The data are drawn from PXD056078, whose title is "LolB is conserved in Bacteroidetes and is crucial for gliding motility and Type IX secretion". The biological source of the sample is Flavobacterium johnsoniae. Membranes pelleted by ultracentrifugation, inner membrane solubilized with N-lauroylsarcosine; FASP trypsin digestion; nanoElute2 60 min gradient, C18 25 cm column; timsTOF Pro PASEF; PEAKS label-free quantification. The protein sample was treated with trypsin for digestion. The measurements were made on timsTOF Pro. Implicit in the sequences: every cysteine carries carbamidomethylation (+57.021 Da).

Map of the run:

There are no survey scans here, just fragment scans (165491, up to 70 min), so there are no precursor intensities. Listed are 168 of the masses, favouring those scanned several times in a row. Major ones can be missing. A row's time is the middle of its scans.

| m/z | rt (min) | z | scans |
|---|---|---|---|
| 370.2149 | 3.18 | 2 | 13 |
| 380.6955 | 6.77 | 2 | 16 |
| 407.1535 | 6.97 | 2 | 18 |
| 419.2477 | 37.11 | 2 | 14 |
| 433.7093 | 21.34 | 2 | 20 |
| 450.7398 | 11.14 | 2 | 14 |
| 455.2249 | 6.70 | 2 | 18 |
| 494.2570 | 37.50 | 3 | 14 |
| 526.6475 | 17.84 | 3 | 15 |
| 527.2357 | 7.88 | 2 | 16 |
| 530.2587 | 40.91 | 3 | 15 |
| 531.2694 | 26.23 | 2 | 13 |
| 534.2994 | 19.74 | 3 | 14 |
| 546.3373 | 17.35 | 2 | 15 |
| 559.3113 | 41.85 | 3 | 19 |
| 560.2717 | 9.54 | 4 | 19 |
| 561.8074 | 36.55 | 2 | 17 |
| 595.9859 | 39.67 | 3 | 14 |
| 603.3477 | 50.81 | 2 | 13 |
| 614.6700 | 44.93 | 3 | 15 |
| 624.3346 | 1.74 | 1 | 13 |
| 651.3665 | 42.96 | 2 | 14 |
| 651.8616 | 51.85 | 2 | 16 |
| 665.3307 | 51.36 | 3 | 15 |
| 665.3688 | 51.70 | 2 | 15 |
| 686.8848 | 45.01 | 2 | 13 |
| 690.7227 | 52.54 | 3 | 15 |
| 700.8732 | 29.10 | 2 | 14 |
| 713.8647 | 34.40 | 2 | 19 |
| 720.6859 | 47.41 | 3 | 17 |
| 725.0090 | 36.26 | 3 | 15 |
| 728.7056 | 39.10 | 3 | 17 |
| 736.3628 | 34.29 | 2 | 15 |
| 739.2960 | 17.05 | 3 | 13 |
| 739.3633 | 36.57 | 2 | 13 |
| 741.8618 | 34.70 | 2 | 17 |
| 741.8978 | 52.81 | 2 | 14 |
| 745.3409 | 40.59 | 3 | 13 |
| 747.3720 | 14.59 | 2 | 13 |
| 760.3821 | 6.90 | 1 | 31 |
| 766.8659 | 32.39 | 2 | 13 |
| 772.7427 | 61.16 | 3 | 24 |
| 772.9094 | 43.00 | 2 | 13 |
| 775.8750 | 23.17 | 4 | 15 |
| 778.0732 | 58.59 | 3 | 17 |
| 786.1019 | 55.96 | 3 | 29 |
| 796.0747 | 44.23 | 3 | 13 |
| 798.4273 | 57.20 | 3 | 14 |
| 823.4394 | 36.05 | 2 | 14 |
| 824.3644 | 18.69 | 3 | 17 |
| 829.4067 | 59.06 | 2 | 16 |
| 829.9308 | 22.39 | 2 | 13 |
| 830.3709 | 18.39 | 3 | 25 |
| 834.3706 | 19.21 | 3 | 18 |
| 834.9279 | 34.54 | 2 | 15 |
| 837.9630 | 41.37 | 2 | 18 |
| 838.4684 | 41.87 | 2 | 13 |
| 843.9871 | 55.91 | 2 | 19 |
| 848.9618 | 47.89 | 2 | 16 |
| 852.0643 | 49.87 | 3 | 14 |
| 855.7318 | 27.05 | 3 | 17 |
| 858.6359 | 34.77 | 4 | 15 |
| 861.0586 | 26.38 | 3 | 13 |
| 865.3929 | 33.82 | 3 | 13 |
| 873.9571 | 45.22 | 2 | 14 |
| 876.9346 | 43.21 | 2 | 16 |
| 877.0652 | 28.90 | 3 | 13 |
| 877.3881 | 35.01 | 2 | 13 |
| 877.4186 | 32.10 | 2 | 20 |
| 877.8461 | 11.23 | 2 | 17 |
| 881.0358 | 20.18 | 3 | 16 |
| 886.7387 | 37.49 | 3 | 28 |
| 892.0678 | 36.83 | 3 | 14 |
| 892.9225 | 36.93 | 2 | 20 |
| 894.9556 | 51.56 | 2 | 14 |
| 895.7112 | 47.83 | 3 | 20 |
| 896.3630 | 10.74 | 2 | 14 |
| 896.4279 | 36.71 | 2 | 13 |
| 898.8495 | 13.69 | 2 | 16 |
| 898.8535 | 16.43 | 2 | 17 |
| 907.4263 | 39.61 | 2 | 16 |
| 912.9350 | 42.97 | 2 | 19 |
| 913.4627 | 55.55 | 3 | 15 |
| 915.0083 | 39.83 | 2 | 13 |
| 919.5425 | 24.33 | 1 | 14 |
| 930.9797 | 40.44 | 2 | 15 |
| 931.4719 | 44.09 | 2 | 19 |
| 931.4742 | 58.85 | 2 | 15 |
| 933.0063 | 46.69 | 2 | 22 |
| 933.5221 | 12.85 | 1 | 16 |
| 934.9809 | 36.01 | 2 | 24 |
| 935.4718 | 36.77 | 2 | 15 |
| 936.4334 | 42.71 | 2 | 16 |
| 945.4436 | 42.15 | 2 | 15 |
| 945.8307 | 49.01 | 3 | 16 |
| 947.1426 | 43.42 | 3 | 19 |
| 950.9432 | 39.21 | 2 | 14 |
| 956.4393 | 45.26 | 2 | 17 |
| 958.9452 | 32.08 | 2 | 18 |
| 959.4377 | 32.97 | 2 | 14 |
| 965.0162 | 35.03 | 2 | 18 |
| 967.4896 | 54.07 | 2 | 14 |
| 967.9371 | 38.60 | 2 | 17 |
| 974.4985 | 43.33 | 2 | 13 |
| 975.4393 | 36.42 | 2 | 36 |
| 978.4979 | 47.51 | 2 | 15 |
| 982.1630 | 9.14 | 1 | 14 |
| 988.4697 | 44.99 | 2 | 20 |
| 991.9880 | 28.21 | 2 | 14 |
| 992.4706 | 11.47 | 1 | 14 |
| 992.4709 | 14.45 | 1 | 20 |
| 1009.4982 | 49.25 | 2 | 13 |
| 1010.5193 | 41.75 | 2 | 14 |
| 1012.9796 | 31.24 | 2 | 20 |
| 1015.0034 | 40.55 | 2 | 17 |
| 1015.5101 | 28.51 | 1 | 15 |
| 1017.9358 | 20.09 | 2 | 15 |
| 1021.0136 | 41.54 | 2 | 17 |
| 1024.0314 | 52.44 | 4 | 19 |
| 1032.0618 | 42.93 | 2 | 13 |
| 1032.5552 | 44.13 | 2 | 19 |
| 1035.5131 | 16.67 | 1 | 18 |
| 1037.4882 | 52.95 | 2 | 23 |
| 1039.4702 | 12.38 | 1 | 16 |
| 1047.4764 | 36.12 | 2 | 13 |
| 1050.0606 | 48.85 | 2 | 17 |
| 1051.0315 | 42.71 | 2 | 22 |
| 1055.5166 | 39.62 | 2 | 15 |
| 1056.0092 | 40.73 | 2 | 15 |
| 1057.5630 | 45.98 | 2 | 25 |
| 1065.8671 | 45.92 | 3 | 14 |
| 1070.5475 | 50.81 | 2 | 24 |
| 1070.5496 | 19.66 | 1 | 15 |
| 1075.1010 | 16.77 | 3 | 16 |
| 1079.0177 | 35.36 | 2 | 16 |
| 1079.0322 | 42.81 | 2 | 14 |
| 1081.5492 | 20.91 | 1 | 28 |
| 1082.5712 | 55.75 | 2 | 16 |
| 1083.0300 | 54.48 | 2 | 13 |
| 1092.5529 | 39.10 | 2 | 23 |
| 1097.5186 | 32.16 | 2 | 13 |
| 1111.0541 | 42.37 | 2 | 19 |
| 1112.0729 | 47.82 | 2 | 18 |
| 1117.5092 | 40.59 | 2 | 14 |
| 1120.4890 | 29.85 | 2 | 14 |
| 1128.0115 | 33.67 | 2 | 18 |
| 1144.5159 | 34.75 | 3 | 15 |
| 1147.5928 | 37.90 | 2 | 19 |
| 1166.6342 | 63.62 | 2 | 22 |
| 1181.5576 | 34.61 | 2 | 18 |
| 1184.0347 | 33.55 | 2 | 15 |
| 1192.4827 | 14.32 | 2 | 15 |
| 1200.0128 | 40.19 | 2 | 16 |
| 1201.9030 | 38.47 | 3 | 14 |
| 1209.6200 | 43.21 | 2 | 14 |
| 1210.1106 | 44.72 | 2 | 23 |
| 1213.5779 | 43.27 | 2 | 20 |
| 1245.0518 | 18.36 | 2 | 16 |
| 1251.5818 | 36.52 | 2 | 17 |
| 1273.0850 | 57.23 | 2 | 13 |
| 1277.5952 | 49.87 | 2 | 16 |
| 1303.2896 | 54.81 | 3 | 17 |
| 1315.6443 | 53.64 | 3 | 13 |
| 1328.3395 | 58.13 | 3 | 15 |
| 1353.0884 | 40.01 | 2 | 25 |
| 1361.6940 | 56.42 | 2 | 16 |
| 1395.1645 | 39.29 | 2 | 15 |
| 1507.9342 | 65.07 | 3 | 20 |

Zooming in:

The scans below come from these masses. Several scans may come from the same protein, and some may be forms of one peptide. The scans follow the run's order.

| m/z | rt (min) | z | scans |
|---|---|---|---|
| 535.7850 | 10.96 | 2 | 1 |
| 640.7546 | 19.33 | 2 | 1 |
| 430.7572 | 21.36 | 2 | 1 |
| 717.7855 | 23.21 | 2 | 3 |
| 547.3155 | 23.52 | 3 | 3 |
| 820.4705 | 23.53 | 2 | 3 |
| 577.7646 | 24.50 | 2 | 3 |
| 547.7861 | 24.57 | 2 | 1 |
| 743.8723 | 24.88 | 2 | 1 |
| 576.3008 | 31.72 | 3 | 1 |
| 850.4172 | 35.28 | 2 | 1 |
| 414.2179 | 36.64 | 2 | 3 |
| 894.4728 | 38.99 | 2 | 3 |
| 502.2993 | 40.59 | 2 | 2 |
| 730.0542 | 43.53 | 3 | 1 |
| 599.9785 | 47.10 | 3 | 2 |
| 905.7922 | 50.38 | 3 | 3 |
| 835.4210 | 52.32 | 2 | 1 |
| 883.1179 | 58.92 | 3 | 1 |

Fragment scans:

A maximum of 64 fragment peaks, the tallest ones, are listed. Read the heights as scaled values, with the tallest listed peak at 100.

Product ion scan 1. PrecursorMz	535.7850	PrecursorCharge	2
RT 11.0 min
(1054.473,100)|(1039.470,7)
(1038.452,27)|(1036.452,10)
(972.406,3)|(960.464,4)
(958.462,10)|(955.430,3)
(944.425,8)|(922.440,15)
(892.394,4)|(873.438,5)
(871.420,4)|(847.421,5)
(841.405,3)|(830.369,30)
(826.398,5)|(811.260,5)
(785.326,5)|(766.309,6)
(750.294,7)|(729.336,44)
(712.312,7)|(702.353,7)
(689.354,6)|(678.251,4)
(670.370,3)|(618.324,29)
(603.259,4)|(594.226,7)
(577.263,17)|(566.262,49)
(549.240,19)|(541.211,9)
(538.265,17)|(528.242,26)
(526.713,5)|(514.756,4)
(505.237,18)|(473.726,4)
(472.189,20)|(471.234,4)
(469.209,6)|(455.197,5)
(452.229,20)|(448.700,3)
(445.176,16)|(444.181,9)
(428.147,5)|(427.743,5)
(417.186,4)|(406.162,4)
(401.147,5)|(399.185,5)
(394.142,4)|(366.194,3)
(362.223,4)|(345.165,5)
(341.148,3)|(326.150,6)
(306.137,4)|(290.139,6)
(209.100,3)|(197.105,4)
Candidate sequences: not identified

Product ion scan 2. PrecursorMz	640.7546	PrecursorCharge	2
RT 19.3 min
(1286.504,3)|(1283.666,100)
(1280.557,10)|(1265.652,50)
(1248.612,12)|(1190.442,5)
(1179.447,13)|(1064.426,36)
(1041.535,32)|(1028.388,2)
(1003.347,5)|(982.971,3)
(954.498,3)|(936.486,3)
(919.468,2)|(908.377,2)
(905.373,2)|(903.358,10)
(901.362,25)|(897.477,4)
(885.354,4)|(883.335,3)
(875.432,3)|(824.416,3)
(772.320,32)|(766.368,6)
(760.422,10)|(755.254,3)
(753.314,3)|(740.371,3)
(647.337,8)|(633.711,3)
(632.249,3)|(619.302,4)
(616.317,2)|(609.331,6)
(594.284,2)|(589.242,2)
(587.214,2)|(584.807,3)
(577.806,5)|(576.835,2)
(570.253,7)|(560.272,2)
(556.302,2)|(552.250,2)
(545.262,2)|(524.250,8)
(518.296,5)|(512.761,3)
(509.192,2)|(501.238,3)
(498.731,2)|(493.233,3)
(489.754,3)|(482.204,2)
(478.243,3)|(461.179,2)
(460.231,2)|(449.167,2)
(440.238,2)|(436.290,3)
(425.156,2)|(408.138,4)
Candidate sequences:
1. TDYESDEYMK 0.99
Labelled peaks: 408.138 is DYE internal | 509.192 is b4 | 552.250 is y4-H2O | 570.253 is y4 | 632.249 is p-NH3++ | 772.320 is y6 | 883.335 is y7-H2O | 901.362 is y7 | 1003.347 is b8 | 1064.426 is y8 | 1179.447 is y9

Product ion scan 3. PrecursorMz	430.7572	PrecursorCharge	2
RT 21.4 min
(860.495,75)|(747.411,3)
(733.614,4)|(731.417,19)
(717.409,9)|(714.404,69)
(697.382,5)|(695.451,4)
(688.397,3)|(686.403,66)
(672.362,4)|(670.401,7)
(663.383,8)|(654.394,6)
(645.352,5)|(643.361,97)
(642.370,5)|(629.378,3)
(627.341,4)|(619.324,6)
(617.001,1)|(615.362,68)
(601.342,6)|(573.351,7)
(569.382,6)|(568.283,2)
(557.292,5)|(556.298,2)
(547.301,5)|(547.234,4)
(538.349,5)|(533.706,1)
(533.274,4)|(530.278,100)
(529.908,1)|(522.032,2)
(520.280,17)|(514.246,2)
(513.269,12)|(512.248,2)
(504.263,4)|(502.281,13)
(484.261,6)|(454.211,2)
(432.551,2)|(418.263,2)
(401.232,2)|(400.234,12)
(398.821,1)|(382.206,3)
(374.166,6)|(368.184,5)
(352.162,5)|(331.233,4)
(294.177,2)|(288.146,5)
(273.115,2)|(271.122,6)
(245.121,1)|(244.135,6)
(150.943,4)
Candidate sequences:
1. MRIELAK 0.85
Labelled peaks: 271.122 is b2-NH3 | 288.146 is b2 | 331.233 is y3 | 401.232 is b3 | 502.281 is a4 | 530.278 is b4 | 573.351 is y5 | 615.362 is a5 | 643.361 is b5 | 686.403 is a6 | 697.382 is b6-NH3 | 714.404 is b6 | 860.495 is p

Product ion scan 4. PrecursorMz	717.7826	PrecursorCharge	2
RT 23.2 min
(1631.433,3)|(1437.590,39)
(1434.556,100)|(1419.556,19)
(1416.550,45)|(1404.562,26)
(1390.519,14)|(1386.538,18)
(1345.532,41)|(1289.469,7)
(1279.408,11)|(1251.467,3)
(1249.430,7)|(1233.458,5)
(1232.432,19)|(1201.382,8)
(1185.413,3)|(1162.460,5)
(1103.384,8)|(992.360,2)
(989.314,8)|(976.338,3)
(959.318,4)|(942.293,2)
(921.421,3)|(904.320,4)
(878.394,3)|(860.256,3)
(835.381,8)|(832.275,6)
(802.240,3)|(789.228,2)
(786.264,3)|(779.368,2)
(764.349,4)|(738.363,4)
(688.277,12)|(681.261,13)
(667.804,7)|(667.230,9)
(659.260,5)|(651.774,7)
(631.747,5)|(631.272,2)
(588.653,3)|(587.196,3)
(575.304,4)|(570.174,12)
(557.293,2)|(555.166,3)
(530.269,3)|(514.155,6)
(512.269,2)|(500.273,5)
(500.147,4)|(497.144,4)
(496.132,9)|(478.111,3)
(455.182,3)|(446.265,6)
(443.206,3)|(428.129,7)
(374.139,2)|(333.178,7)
Candidate sequences: unidentified

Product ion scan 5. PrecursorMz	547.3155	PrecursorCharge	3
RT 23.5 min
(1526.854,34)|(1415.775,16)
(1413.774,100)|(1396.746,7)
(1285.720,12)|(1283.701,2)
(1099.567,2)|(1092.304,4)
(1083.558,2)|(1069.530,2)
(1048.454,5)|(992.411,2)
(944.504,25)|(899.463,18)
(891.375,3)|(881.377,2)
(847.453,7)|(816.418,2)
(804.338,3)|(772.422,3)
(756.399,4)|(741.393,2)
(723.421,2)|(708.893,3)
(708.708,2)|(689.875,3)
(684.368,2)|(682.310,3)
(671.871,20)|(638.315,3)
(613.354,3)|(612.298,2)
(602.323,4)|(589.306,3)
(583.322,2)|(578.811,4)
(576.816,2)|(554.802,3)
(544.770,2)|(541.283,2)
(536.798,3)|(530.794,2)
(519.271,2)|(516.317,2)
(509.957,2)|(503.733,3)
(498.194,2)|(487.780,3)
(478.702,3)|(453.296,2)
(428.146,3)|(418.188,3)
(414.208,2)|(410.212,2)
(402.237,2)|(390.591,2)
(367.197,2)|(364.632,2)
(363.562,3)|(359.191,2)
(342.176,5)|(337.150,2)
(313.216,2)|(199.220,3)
Candidate sequences:
1. IIAGVNKPSTGSISAPK 0.99
Labelled peaks: 342.176 is AGVN internal | 359.191 is TGSI internal | 402.237 is y4 | 536.798 is y11++ | 554.802 is b12-NH3++ | 671.871 is y14++ | 847.453 is y9 | 944.504 is y10 | 1285.720 is y13 | 1396.746 is y15-NH3 | 1413.774 is y15 | 1526.854 is y16

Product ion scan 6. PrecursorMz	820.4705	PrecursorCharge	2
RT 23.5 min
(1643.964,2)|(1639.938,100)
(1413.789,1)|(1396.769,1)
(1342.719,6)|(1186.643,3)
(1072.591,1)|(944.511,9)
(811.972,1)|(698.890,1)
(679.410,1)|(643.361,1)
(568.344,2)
Candidate sequences:
1. IIAGVNKPSTGSISAPK 0.90
Labelled peaks: 568.344 is b6 | 643.361 is y13++ | 679.410 is b7-NH3 | 698.890 is b15++ | 811.972 is p-NH3++ | 944.511 is y10 | 1072.591 is y11 | 1186.643 is y12 | 1342.719 is y14 | 1396.769 is b15 | 1413.789 is y15 | 1639.938 is p

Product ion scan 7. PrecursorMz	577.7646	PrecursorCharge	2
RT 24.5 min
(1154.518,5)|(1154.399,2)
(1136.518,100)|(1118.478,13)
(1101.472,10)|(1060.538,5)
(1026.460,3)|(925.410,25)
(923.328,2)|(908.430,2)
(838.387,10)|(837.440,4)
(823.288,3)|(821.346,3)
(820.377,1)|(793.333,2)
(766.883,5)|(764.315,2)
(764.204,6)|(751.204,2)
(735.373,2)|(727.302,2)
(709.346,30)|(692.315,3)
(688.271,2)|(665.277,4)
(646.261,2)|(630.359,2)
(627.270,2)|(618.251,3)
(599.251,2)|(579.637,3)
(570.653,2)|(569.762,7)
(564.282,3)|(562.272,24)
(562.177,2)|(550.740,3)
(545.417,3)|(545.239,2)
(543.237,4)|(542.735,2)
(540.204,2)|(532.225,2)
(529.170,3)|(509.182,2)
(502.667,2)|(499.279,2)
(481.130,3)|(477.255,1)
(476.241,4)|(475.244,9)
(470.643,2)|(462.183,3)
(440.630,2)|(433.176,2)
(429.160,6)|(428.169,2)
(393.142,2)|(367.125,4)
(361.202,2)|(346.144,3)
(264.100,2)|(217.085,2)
Candidate sequences:
1. QTSEFSGGWR 0.99
Labelled peaks: 361.202 is y2 | 429.160 is b4-NH3 | 475.244 is y4 | 545.239 is y5-NH3 | 562.272 is y5 | 692.315 is y6-NH3 | 709.346 is y6 | 820.377 is y7-H2O | 821.346 is y7-NH3 | 838.387 is y7 | 925.410 is y8 | 1026.460 is y9

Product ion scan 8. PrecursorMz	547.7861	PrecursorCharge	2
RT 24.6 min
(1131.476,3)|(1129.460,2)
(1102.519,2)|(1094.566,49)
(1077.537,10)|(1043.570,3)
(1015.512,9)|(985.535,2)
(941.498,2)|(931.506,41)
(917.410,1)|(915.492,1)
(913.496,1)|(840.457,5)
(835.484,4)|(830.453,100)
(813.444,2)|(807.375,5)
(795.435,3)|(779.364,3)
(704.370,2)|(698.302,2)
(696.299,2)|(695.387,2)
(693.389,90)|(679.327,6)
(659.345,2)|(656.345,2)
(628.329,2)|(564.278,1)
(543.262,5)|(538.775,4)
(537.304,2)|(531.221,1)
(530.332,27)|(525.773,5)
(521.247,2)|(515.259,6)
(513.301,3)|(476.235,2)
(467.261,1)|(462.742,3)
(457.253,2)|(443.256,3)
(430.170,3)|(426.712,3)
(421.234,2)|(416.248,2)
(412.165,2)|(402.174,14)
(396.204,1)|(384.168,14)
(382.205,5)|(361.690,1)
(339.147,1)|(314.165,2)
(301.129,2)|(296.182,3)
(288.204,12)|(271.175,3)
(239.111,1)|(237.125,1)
Candidate sequences:
1. YTHYLELR 0.99
Labelled peaks: 237.125 is a2 | 271.175 is y2-NH3 | 288.204 is y2 | 301.129 is HY internal | 384.168 is b3-H2O | 402.174 is b3 | 457.253 is y7-H2O++ | 513.301 is y4-NH3 | 515.259 is THYL internal | 530.332 is y4 | 538.775 is p-H2O++ | 543.262 is HYLE internal | 693.389 is y5 | 807.375 is b6 | 830.453 is y6 | 913.496 is y7-H2O | 931.506 is y7 | 1094.566 is p

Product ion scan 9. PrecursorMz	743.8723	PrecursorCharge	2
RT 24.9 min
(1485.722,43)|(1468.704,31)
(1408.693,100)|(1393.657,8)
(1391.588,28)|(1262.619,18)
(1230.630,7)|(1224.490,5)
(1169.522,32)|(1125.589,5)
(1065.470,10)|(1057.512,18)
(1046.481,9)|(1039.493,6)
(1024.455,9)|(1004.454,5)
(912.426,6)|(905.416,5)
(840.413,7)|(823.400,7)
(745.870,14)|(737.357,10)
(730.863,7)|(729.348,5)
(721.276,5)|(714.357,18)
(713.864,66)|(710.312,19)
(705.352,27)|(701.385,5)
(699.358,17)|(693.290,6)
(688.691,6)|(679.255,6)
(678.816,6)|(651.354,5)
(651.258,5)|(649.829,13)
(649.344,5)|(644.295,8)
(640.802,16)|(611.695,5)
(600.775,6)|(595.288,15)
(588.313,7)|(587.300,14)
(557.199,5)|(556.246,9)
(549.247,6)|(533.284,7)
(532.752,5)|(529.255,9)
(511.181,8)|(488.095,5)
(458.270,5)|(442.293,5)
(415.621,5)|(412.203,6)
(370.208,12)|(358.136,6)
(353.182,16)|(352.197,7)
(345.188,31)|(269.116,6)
Candidate sequences: not identified

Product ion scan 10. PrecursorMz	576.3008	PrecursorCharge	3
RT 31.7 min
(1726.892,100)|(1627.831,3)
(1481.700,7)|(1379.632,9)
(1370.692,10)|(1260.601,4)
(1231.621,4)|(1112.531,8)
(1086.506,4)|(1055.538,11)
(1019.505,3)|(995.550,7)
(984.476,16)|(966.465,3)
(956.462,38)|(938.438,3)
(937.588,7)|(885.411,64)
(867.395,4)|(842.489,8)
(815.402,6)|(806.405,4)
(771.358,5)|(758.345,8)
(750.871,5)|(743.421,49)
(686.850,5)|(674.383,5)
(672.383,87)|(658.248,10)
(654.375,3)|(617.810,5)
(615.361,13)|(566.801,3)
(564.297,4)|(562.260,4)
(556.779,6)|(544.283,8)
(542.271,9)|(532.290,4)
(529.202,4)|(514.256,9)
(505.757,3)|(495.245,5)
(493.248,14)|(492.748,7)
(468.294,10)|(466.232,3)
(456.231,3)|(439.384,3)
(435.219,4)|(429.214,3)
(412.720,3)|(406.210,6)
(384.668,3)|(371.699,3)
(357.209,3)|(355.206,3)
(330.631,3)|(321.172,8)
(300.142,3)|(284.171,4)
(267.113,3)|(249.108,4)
Candidate sequences:
1. VKEHFEDVAGFLAHK 0.99
Labelled peaks: 284.171 is y2 | 321.172 is b5++ | 355.206 is y3 | 357.209 is b3 | 468.294 is y4 | 492.748 is b8++ | 529.202 is HFED internal | 542.271 is KEHF internal | 556.779 is b10++ | 615.361 is y5 | 672.383 is y6 | 686.850 is b12++ | 743.421 is y7 | 842.489 is y8 | 867.395 is b7-H2O | 885.411 is b7 | 966.465 is b8-H2O | 984.476 is b8 | 1112.531 is b10 | 1370.692 is y12 | 1481.700 is y13-H2O | 1627.831 is y14 | 1726.892 is p

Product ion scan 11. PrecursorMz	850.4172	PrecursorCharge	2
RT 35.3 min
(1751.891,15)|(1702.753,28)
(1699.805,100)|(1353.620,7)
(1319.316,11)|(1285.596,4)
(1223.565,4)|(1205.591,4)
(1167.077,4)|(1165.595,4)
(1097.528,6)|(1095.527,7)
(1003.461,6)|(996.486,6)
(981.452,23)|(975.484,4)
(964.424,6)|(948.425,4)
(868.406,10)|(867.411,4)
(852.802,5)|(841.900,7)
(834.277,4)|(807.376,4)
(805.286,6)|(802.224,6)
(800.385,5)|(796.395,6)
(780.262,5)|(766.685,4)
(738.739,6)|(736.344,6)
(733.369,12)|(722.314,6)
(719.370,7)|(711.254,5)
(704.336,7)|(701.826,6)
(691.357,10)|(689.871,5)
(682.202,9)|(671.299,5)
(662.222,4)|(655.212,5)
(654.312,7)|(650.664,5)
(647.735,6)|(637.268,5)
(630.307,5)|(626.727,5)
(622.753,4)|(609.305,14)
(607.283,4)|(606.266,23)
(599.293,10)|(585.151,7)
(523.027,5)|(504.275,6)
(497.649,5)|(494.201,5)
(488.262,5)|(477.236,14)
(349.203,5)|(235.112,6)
Candidate sequences:
1. YAIEEINYEAEVEK 0.90
Labelled peaks: 235.112 is b2 | 477.236 is b4 | 504.275 is y4 | 606.266 is b5 | 704.336 is y6 | 719.370 is b6 | 733.369 is y12++ | 841.900 is p-NH3++ | 867.411 is y7 | 964.424 is y8-NH3 | 981.452 is y8 | 996.486 is b8 | 1205.591 is y10-H2O | 1223.565 is y10 | 1699.805 is p

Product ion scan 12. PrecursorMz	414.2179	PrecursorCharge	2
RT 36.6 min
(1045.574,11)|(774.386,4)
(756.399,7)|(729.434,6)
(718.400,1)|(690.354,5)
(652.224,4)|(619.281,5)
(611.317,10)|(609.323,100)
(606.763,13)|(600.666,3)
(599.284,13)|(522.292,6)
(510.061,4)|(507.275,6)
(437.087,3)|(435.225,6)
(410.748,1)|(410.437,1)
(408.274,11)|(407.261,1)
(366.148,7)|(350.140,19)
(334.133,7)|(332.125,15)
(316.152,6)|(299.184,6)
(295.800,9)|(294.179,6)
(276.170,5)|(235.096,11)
Candidate sequences:
1. AFSDIFK 0.99
Labelled peaks: 276.170 is y2-H2O | 294.179 is y2 | 316.152 is SDI internal | 407.261 is y3 | 522.292 is y4 | 609.323 is y5 | 756.399 is y6

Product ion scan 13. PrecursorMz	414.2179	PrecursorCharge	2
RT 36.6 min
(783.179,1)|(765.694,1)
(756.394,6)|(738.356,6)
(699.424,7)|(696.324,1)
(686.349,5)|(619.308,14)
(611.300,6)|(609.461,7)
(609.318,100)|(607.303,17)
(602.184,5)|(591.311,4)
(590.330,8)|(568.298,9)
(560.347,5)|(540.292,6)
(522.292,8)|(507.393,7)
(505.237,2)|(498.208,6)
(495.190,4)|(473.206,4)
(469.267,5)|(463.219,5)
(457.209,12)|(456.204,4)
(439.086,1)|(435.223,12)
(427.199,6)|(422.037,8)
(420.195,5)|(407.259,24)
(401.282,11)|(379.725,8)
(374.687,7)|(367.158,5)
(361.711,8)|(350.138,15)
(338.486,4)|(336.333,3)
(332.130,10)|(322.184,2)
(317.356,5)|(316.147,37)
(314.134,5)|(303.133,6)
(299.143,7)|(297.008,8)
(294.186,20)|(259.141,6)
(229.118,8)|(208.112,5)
The same precursor as scan 12 and at about the same time. The peaks in common include that scan's y2, y3, y4, y5 and y6.
Candidate sequences:
1. AFSDIFK 0.98
Labelled peaks: 294.186 is y2 | 407.259 is y3 | 463.219 is FSDI internal | 522.292 is y4 | 591.311 is y5-H2O | 609.318 is y5 | 756.394 is y6

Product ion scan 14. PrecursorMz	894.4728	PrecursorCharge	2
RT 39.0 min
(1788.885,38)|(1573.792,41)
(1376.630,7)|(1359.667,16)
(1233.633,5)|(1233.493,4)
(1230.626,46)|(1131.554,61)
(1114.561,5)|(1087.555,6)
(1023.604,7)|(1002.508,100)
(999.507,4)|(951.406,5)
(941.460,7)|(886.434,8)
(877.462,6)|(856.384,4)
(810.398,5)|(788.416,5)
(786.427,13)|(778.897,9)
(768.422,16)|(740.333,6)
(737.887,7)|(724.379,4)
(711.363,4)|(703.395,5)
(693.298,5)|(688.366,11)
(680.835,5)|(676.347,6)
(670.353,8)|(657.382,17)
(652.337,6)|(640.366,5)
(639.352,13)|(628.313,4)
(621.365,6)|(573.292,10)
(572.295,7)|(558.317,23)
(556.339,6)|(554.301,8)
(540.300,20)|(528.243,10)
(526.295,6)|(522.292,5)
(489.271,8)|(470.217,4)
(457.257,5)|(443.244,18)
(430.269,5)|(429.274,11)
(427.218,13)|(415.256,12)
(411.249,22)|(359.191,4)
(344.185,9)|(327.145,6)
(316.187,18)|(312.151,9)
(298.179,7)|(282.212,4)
Candidate sequences:
1. TIEVTMGRIYDYKAK 0.30
Labelled peaks: 316.187 is a3 | 344.185 is b3 | 415.256 is a4 | 443.244 is b4 | 526.295 is b5-H2O | 778.897 is y13-NH3++ | 1573.792 is y13

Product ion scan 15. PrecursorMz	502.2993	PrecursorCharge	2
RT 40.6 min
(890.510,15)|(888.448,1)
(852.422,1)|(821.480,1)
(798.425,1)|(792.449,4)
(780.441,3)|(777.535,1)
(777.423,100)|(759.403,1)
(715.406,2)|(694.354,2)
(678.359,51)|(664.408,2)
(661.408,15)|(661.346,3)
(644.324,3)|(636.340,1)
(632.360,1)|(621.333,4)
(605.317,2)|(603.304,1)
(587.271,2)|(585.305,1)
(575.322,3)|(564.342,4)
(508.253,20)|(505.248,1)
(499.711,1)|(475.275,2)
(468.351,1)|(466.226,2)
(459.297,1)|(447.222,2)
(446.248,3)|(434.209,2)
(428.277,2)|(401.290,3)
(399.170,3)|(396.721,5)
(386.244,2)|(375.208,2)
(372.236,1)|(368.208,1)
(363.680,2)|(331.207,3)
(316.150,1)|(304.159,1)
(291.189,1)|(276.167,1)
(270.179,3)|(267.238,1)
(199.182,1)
Candidate sequences:
1. ILVGLGFER 0.99
Labelled peaks: 199.182 is a2 | 270.179 is LVG internal | 304.159 is y2 | 434.209 is y3-NH3 | 447.222 is LGFE internal | 508.253 is y4 | 621.333 is y5 | 678.359 is y6 | 759.403 is y7-H2O | 777.423 is y7 | 890.510 is y8

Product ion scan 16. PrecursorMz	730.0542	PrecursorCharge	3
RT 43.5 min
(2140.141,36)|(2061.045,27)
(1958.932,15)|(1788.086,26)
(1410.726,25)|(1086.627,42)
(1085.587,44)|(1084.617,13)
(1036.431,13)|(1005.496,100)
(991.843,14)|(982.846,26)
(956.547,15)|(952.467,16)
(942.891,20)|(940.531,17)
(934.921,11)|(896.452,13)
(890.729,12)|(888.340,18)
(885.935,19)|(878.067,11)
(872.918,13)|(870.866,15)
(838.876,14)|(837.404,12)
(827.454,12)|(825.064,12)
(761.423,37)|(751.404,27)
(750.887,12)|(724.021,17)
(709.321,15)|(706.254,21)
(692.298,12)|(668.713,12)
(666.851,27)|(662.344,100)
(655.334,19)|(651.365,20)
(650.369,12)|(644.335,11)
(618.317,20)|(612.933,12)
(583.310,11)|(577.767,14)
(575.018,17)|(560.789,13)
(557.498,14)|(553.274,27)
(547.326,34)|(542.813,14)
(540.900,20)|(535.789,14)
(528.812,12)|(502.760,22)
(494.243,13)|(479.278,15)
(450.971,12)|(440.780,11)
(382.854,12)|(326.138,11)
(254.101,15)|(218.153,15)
Candidate sequences:
1. MLEKLEIVQVDEVDTSALR 0.90
Labelled peaks: 494.243 is y9-H2O++ | 542.813 is b9++ | 547.326 is y5 | 761.423 is y7 | 1005.496 is y9 | 1084.617 is b9 | 1410.726 is b12-NH3

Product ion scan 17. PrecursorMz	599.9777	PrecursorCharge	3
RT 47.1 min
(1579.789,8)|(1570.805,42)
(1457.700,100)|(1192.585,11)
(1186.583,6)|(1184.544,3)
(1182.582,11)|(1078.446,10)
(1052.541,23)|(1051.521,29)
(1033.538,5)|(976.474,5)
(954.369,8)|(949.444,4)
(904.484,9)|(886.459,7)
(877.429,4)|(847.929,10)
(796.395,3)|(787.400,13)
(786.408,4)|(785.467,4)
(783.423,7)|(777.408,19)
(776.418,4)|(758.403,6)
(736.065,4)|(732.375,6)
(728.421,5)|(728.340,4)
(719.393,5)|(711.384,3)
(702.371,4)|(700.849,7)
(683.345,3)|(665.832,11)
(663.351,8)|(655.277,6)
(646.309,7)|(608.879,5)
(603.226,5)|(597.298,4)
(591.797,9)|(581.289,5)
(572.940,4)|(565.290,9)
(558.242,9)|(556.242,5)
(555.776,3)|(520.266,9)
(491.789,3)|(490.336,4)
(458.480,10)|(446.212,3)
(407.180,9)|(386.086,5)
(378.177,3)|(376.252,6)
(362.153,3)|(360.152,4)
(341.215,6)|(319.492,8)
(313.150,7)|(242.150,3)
Candidate sequences:
1. NILGAFMFQGDDITKK 0.99
Labelled peaks: 242.150 is LGA internal | 341.215 is b3 | 376.252 is y3 | 591.797 is y10++ | 700.849 is y12++ | 702.371 is y6-NH3 | 719.393 is y6 | 758.403 is y7-H2O | 776.418 is y7 | 877.429 is b8-NH3 | 886.459 is y8-H2O | 904.484 is y8 | 1033.538 is y9-H2O | 1051.521 is y9 | 1182.582 is y10 | 1457.700 is y13 | 1570.805 is y14

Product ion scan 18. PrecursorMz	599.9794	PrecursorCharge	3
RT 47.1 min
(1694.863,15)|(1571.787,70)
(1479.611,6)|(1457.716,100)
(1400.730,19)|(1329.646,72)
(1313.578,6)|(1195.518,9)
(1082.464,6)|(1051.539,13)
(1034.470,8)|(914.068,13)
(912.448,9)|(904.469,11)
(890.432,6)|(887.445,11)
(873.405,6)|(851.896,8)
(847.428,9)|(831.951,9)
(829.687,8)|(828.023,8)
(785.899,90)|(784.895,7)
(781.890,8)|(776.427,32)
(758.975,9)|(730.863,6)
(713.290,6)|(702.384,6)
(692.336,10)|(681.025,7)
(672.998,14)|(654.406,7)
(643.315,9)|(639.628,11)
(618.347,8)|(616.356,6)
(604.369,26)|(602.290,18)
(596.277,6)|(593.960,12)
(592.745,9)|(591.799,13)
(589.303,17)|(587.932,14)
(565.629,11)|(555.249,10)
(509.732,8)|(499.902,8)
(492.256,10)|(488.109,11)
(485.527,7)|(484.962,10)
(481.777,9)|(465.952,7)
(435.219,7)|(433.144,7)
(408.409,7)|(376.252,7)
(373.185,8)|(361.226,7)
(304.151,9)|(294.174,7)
Same precursor as scan 17 and at about the same time. The peaks in common include scan 17's y3, y7, y8, y9, y10++ and y13.
Candidate sequences:
1. NILGAFMFQGDDITKK 0.99
Labelled peaks: 294.174 is y5-NH3++ | 376.252 is y3 | 591.799 is y10++ | 604.369 is y5 | 616.356 is b6 | 692.336 is y12-NH3++ | 776.427 is y7 | 785.899 is y14++ | 887.445 is y8-NH3 | 904.469 is y8 | 1051.539 is y9 | 1329.646 is y11 | 1457.716 is y13

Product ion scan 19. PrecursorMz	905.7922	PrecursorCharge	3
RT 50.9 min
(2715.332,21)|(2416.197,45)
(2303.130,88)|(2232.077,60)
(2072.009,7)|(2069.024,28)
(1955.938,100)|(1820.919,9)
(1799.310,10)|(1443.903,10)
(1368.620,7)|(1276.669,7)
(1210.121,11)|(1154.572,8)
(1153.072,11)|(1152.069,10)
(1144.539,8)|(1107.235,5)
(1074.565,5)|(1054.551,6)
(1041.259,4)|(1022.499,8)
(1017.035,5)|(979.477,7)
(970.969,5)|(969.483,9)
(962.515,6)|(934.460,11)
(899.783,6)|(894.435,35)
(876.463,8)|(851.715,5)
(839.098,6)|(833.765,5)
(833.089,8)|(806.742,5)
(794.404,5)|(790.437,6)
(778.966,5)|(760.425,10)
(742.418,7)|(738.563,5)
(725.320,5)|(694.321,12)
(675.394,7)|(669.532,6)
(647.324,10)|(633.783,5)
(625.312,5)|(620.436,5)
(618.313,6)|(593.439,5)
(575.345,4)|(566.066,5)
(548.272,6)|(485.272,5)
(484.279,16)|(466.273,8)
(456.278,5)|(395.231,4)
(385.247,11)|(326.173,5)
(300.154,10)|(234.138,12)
Candidate sequences:
1. EAVIAYLPQHLLTEDGATVMEEASK 0.90
Labelled peaks: 300.154 is b3 | 395.231 is b4-H2O | 466.273 is b5-H2O | 484.279 is b5 | 633.783 is y12++ | 694.321 is y6 | 742.418 is b7-H2O | 760.425 is b7 | 839.098 is y23+++ | 894.435 is y8 | 899.783 is p-H2O+++ | 969.483 is y18-H2O++ | 1022.499 is y10 | 1152.069 is y21++ | 1955.938 is y18 | 2069.024 is y19 | 2232.077 is y20 | 2303.130 is y21 | 2416.197 is y22

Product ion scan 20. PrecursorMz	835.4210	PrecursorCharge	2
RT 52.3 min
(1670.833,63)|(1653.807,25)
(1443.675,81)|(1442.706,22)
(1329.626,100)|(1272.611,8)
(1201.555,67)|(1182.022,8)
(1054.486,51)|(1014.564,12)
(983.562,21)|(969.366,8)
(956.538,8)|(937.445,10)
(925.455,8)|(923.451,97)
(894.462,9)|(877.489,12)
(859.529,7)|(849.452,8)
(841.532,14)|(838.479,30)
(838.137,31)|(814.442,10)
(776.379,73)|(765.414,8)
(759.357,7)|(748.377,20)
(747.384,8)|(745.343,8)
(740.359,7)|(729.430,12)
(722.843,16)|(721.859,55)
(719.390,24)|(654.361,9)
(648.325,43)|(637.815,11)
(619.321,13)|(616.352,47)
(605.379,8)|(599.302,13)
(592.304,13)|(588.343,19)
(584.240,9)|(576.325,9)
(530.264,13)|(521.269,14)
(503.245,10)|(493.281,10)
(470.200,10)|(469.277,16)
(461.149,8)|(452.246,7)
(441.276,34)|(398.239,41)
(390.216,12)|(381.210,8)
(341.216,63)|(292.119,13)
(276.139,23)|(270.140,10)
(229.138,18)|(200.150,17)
Relative to scan 17, the neutral mass is about 128.08 Da lighter. The peaks in common include scan 17's b3. Moved by the same mass: that scan's y7 to 648.325 (y6 here), y9 to 923.451 (y8 here), y10 to 1054.486 (y9 here), y13 to 1329.626 (y12 here), y14 to 1442.706 (y13 here).
Candidate sequences:
1. NILGAFMFQGDDITK 0.99
Labelled peaks: 341.216 is b3 | 381.210 is b4-NH3 | 398.239 is b4 | 452.246 is b5-NH3 | 469.277 is b5 | 616.352 is b6 | 648.325 is y6 | 719.390 is a7 | 721.859 is y13++ | 747.384 is b7 | 759.357 is y7-NH3 | 776.379 is y7 | 894.462 is b8 | 923.451 is y8 | 1054.486 is y9 | 1201.555 is y10 | 1272.611 is y11 | 1329.626 is y12 | 1442.706 is y13

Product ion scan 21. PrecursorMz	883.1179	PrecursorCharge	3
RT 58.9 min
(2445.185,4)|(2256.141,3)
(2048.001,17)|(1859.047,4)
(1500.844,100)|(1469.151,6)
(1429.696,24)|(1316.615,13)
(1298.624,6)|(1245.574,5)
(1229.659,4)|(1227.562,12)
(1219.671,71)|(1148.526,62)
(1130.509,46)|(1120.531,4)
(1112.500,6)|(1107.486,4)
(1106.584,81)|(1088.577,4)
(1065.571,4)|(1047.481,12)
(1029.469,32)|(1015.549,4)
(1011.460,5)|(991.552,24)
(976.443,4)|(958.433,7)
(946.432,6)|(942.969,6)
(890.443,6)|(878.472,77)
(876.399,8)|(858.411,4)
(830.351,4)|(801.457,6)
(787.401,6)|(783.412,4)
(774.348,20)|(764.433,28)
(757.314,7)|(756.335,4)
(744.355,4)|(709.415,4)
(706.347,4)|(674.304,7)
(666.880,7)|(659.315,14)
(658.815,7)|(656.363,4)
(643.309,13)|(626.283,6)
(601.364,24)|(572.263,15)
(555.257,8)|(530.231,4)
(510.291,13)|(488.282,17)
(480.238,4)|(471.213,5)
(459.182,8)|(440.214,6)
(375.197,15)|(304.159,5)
Candidate sequences: no peptide assigned
A peptide near this m/z would explain some peaks: IADNSAAMTTATPAIIDINYILAER (3+), giving 304.159 is y2 | 375.197 is y3 | 488.282 is y4 | 601.364 is y5 | 643.309 is b7 | 764.433 is y6 | 774.348 is b8 | 878.472 is y7 | 976.443 is b10 | 991.552 is y8 | 1047.481 is b11 | 1106.584 is y9 | 1148.526 is b12 | 1219.671 is y10 | 1245.574 is b13 | 1316.615 is b14 | 1429.696 is b15 | 1500.844 is y13 | 2048.001 is b20

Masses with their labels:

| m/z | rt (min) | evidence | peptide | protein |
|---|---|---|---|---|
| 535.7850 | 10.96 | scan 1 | no label | - |
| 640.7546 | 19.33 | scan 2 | TDYESDEYMK | Probable ATP-binding protein YbiT (A0A1M7DXQ5) |
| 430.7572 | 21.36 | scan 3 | MRIELAK | Probable ATP-binding protein YbiT (A0A1M7DXQ5) |
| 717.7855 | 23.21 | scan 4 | no label | - |
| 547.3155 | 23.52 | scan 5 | IIAGVNKPSTGSISAPK | Probable ATP-binding protein YbiT (A0A1M7DXQ5) |
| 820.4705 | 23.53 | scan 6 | IIAGVNKPSTGSISAPK | Probable ATP-binding protein YbiT (A0A1M7DXQ5) |
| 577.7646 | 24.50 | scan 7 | QTSEFSGGWR | Probable ATP-binding protein YbiT (A0A1M7DXQ5) |
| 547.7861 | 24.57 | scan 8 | YTHYLELR | Probable ATP-binding protein YbiT (A0A1M7DXQ5) |
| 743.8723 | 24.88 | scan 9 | no label | - |
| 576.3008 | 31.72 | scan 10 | VKEHFEDVAGFLAHK | Probable ATP-binding protein YbiT (A0A1M7DXQ5) |
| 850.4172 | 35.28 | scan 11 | YAIEEINYEAEVEK | Probable ATP-binding protein YbiT (A0A1M7DXQ5) |
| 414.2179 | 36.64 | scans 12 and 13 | AFSDIFK | Probable ATP-binding protein YbiT (A0A1M7DXQ5) |
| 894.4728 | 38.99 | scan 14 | TIEVTMGRIYDYKAK (only a guess) | Probable ATP-binding protein YbiT (A0A1M7DXQ5), if the peptide is right |
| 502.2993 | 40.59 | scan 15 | ILVGLGFER | Probable ATP-binding protein YbiT (A0A1M7DXQ5) |
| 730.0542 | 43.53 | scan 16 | MLEKLEIVQVDEVDTSALR | Probable ATP-binding protein YbiT (A0A1M7DXQ5) |
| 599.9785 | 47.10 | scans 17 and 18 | NILGAFMFQGDDITKK | Probable ATP-binding protein YbiT (A0A1M7DXQ5) |
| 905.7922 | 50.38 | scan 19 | EAVIAYLPQHLLTEDGATVMEEASK | Probable ATP-binding protein YbiT (A0A1M7DXQ5) |
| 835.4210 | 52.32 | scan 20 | NILGAFMFQGDDITK | Probable ATP-binding protein YbiT (A0A1M7DXQ5) |
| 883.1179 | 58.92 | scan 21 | no label | - |

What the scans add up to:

- Scans 2, 3, 5, 6, 7, 8, 10, 11, 12, 13, 15, 16, 17, 18, 19 and 20: 13 peptides of Probable ATP-binding protein YbiT (SAMN05444388_10387, A0A1M7DXQ5). These scans cover residues 46-94, 110-119, 132-154, 160-176, 245-252, 296-314, 427-442 and 520-534 of its 544 residues. Scan 14 may belong here too.